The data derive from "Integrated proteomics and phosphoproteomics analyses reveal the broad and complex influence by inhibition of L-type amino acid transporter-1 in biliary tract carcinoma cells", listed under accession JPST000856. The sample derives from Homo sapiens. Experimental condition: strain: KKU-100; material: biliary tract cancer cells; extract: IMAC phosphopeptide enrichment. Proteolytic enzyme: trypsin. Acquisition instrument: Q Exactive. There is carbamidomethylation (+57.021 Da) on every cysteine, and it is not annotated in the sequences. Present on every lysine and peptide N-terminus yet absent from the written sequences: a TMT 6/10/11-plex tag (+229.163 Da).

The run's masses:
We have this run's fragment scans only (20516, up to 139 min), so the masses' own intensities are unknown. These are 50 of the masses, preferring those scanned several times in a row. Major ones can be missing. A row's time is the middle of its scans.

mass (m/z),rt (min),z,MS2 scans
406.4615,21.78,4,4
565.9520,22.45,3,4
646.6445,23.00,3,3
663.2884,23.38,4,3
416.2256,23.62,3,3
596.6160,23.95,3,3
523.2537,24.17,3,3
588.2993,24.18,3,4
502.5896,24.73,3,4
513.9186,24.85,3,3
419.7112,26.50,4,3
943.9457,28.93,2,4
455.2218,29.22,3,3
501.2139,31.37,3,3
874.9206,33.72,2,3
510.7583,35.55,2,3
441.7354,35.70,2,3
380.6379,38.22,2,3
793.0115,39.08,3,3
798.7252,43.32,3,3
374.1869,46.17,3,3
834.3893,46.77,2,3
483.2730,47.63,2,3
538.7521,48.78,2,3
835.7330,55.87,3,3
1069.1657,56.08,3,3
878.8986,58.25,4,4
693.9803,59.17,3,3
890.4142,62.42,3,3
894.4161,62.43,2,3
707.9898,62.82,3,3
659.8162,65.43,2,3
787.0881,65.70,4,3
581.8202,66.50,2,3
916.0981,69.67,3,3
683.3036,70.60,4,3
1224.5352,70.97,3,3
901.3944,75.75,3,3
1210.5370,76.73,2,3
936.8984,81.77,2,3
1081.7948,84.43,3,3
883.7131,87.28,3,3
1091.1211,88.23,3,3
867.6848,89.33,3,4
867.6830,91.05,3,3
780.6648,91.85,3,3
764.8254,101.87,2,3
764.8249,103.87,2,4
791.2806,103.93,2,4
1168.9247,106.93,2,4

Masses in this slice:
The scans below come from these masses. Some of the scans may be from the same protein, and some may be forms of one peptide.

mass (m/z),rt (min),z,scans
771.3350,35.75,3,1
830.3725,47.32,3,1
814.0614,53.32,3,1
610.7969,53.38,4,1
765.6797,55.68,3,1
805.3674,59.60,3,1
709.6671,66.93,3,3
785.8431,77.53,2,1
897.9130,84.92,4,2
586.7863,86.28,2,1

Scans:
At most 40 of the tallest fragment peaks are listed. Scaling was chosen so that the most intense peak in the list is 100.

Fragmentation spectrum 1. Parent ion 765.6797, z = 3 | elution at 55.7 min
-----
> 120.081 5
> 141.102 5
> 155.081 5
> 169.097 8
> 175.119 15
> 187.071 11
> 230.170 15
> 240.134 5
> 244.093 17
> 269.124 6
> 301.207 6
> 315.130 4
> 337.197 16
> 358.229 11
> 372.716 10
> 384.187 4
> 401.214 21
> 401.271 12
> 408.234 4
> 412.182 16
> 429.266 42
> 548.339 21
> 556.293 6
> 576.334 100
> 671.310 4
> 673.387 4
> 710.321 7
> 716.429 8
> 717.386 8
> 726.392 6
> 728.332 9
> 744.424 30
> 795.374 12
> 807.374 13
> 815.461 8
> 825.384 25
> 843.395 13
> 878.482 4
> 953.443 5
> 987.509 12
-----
Possible identities:
  AGAFPAAGDAGEGAPGGGSS(+79.97)PER 80%
  AGAFPAAGDAGEGAPGGGS(+79.97)SPER 15%
The site of the modification is ambiguous.
Annotation (top candidate):
175.12,y1
401.21,y3
301.21,b1
358.23,b2
429.27,b3
576.33,b4
673.39,b5
744.42,b6
815.46,b7
987.51,b9
384.19,y3-17
671.31,y7-98
728.33,y8-98
825.38,y9-98
953.44,y11-98
401.27,a3
548.34,a4
716.43,a6
141.10,internal PA-28
155.08,internal PG
169.10,internal PA
187.07,internal DA
240.13,internal PAA
244.09,internal AGD
269.12,internal PGGG
315.13,internal AAGD
412.18,internal PAAGD
120.08,Imm-F
230.17,whole tag

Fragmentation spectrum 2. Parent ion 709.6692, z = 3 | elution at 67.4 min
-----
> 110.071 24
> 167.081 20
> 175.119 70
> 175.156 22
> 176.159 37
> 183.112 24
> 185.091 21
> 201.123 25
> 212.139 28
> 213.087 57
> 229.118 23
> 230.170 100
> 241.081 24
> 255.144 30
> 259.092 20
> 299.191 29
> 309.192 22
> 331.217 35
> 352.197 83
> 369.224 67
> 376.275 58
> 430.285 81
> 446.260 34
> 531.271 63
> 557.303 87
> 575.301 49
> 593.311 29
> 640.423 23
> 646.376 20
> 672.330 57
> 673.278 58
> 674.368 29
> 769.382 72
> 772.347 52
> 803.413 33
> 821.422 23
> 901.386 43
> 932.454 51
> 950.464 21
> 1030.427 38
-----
Possible identities:
  S(+79.97)FEVEEVETPNSTPPR 99%
Annotation:
175.12,y1
369.22,y3
557.30,y5
673.28,b3
772.35,b4
901.39,b5
1030.43,b6
255.14,y2-17
352.20,y3-17
446.26,b2-98
575.30,b3-98
674.37,b4-98
803.41,b5-98
932.45,b6-98
201.12,internal EV-28
229.12,internal EV
241.08,internal EE-18
259.09,internal EE
230.17,whole tag

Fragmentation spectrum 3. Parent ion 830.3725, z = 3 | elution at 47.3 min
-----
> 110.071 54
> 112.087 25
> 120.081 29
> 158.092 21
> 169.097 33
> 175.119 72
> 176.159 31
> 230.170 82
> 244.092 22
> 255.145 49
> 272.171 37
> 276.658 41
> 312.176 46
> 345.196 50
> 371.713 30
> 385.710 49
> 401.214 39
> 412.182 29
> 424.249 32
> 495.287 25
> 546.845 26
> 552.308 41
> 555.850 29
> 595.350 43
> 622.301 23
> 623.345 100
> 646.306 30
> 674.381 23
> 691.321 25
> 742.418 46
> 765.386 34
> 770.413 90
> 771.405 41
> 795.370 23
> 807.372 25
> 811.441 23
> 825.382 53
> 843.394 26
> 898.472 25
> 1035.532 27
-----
Possible identities:
  GHAGAFPAAGDAGEGAPGGGSS(+79.97)PER 75%
  GHAGAFPAAGDAGEGAPGGGS(+79.97)SPER 15%
The site of the modification is ambiguous.
Annotation (top candidate):
175.12,y1
401.21,y3
424.25,b2
495.29,b3
552.31,b4
276.66,b4^2
623.35,b5
312.18,b5^2
770.41,b6
385.71,b6^2
158.09,y1-17
825.38,y9-98
595.35,a5
742.42,a6
169.10,internal PA
244.09,internal AGD
412.18,internal PAAGD
110.07,Imm-H
112.09,Imm-R-17
120.08,Imm-F
230.17,whole tag

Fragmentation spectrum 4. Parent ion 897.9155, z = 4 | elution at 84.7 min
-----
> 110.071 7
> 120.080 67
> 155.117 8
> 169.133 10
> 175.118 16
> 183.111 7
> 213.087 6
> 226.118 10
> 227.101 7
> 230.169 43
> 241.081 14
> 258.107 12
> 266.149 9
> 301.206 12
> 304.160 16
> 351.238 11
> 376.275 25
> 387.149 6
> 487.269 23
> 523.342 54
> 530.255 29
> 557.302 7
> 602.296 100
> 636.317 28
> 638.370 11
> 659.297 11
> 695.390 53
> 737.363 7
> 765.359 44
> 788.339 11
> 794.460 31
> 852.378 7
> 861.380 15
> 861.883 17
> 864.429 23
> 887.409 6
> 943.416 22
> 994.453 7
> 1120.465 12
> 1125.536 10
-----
Possible identities:
  AADDPEN(+0.98)GERES(+79.97)HT(+79.97)PVSIQEEIVGDFK 80%
Annotation:
376.28,y1
523.34,y2
638.37,y3
695.39,y4
794.46,y5
301.21,b1
487.27,b3
602.30,b4
943.42,b7
213.09,internal DP
227.10,internal PE
258.11,internal QE
387.15,internal QEE
110.07,Imm-H
120.08,Imm-F
230.17,whole tag

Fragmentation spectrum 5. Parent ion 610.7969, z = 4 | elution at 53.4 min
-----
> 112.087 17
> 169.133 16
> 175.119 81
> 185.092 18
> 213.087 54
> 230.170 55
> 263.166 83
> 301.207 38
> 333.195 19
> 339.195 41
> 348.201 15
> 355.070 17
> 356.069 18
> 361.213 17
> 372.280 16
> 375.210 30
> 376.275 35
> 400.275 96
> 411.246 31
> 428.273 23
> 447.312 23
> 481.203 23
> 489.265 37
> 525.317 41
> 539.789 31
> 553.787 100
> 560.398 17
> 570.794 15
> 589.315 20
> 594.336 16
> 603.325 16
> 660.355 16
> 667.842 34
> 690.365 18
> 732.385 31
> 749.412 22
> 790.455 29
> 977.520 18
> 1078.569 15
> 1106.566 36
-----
Possible identities:
  RSFEVEEVETPNST(+79.97)PPRR as its M+1 isotope 85%
Annotation:
175.12,y1
428.27,y3
263.17,y4^2
749.41,b4
375.21,b4^2
977.52,b6
489.27,b6^2
1106.57,b7
553.79,b7^2
603.33,b8^2
667.84,b9^2
411.25,y3-17
348.20,y6-98^2
732.39,b4-17
1078.57,a7
112.09,Imm-R-17
230.17,whole tag

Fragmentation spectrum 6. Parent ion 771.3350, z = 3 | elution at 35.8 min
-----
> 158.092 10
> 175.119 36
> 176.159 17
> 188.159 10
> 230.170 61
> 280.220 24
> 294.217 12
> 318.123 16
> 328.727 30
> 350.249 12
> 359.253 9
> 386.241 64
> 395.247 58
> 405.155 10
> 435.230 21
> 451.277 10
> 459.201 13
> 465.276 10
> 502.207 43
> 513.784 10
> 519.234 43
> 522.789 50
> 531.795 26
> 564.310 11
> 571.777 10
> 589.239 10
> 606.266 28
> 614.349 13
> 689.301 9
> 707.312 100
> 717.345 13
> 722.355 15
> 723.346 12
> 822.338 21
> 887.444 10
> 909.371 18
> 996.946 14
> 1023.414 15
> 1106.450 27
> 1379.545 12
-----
Possible identities:
  KS(+79.97)DASDM(+15.99)NSDTSPSCR 98%
Annotation:
175.12,y1
519.23,y4
606.27,y5
707.31,y6
822.34,y7
909.37,y8
1023.41,y9
294.22,b1^2
435.23,b3^2
571.78,b6^2
158.09,y1-17
318.12,y2-17
405.16,y3-17
502.21,y4-17
589.24,y5-17
689.30,y6-18
1106.45,y10-64
1379.55,y13-64
328.73,b2-98^2
386.24,b3-98^2
465.28,b5-98^2
522.79,b6-98^2
230.17,whole tag

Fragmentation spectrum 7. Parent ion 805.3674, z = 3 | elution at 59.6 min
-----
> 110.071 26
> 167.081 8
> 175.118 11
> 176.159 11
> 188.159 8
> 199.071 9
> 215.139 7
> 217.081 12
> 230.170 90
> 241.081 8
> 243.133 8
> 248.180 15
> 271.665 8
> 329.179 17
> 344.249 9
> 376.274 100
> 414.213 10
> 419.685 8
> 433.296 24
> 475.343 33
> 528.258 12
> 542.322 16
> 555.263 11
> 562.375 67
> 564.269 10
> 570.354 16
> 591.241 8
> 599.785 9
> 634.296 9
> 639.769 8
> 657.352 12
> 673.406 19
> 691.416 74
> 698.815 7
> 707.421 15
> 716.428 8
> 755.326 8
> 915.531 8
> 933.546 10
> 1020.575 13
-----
Possible identities:
  RSS(+79.97)DT(+79.97)SGNEASEIESVK 45%
  RS(+79.97)SDT(+79.97)SGNEASEIESVK 40%
  RSS(+79.97)DTS(+79.97)GNEASEIESVK 5%
The site of the modification is ambiguous.
Annotation (top candidate):
376.27,y1
475.34,y2
562.38,y3
691.42,y4
933.55,y6
1020.58,y7
755.33,b4
673.41,y4-18
915.53,y6-18
542.32,b3-98
271.67,b3-98^2
657.35,b4-98
329.18,b4-98^2
419.69,b5-98^2
199.07,internal SE-18
215.14,internal EI-28
217.08,internal SE
243.13,internal EI
230.17,whole tag

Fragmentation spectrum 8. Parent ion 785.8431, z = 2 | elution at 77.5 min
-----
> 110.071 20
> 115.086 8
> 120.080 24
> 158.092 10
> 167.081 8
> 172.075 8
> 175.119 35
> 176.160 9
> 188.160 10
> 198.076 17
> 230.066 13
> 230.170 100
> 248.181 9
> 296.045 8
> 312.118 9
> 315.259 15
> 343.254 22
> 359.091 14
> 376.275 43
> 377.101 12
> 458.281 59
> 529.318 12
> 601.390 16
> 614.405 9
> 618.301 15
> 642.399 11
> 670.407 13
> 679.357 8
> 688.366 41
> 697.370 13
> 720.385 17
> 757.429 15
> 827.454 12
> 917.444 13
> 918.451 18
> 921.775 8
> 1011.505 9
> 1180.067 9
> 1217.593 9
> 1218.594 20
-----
Possible identities:
  LDALDS(+79.97)FGST(+79.97)R 45%
  LDALDS(+79.97)FGS(+79.97)TR 30%
  LDALDSFGS(+79.97)T(+79.97)R 20%
The site of the modification is ambiguous.
Annotation (top candidate):
175.12,y1
343.25,b1
458.28,b2
529.32,b3
642.40,b4
757.43,b5
158.09,y1-17
315.26,a1
614.41,a4
120.08,Imm-F
230.17,whole tag

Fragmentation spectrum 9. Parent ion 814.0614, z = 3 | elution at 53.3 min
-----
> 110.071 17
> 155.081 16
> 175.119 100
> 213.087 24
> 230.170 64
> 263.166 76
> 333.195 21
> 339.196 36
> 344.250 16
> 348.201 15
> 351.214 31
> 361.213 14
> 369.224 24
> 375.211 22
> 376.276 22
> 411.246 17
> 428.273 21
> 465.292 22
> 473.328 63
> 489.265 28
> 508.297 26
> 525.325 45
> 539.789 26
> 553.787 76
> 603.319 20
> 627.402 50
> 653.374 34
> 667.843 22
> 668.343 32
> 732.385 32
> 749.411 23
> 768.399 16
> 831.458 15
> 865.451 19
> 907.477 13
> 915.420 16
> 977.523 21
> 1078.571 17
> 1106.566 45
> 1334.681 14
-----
Possible identities:
  RSFEVEEVET(+79.97)PNSTPPRR as its M+1 isotope 45%
  RSFEVEEVETPNST(+79.97)PPRR as its M+1 isotope 40%
The site of the modification is ambiguous.
Annotation (top candidate):
175.12,y1
428.27,y3
525.33,y4
263.17,y4^2
749.41,b4
375.21,b4^2
977.52,b6
489.27,b6^2
1106.57,b7
553.79,b7^2
603.32,b8^2
1334.68,b9
667.84,b9^2
411.25,y3-17
508.30,y4-17
348.20,y6-18^2
907.48,y8-17
732.39,b4-17
831.46,b5-17
1078.57,a7
351.21,internal PPR
230.17,whole tag
668.34,b9^2+i

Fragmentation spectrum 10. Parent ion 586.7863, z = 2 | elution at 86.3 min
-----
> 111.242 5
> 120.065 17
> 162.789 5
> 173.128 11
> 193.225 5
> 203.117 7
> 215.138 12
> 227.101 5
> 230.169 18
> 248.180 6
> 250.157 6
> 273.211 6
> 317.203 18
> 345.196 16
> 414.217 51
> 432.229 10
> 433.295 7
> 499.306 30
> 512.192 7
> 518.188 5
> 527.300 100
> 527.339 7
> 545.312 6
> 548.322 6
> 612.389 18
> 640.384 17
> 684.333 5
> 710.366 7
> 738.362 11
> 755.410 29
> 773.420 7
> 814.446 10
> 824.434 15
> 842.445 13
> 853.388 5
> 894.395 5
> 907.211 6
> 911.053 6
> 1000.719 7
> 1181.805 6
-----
Possible identities:
  DS(+79.97)LIDSLT 99%
Annotation:
120.07,y1
345.20,b1
512.19,b2
738.36,b4
853.39,b5
215.14,y2-18
414.22,b2-98
527.30,b3-98
640.38,b4-98
755.41,b5-98
842.45,b6-98
317.20,a1
710.37,a4
230.17,whole tag

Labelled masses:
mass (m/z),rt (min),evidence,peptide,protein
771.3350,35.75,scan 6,KS(+79.97)DASDM(+15.99)NSDTSPSCR,PROSER2
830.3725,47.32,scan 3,GHAGAFPAAGDAGEGAPGGGSS(+79.97)PER (site uncertain),PROSER2
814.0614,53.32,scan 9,RSFEVEEVET(+79.97)PNSTPPRR as its M+1 isotope (site uncertain),SEPTIN9
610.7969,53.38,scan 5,RSFEVEEVETPNST(+79.97)PPRR as its M+1 isotope,SEPTIN9
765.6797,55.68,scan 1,AGAFPAAGDAGEGAPGGGSS(+79.97)PER (site uncertain),PROSER2
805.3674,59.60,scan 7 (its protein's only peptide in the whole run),RSS(+79.97)DT(+79.97)SGNEASEIESVK (site uncertain),CENPU (rests on one peptide)
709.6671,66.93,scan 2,S(+79.97)FEVEEVETPNSTPPR,SEPTIN9
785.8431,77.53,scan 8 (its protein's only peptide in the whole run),LDALDS(+79.97)FGST(+79.97)R (site uncertain),ZC3H7B (rests on one peptide)
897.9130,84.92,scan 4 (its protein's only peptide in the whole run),AADDPEN(+0.98)GERES(+79.97)HT(+79.97)PVSIQEEIVGDFK (uncertain),"BPTF, if the peptide is right (rests on one peptide)"
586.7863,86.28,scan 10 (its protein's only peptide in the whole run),DS(+79.97)LIDSLT,EIF6 (rests on one peptide)

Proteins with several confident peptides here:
- Scans 1, 3 and 6: 3 peptides of Proline and serine-rich protein 2 (PROSER2, Q86WR7). These scans cover residues 7-22 and 291-315 of its 435 residues.
- Scans 2, 5 and 9: 2 peptides of Septin-9 (SEPTIN9, Q9UHD8). These scans cover residues 29-46 of its 586 residues.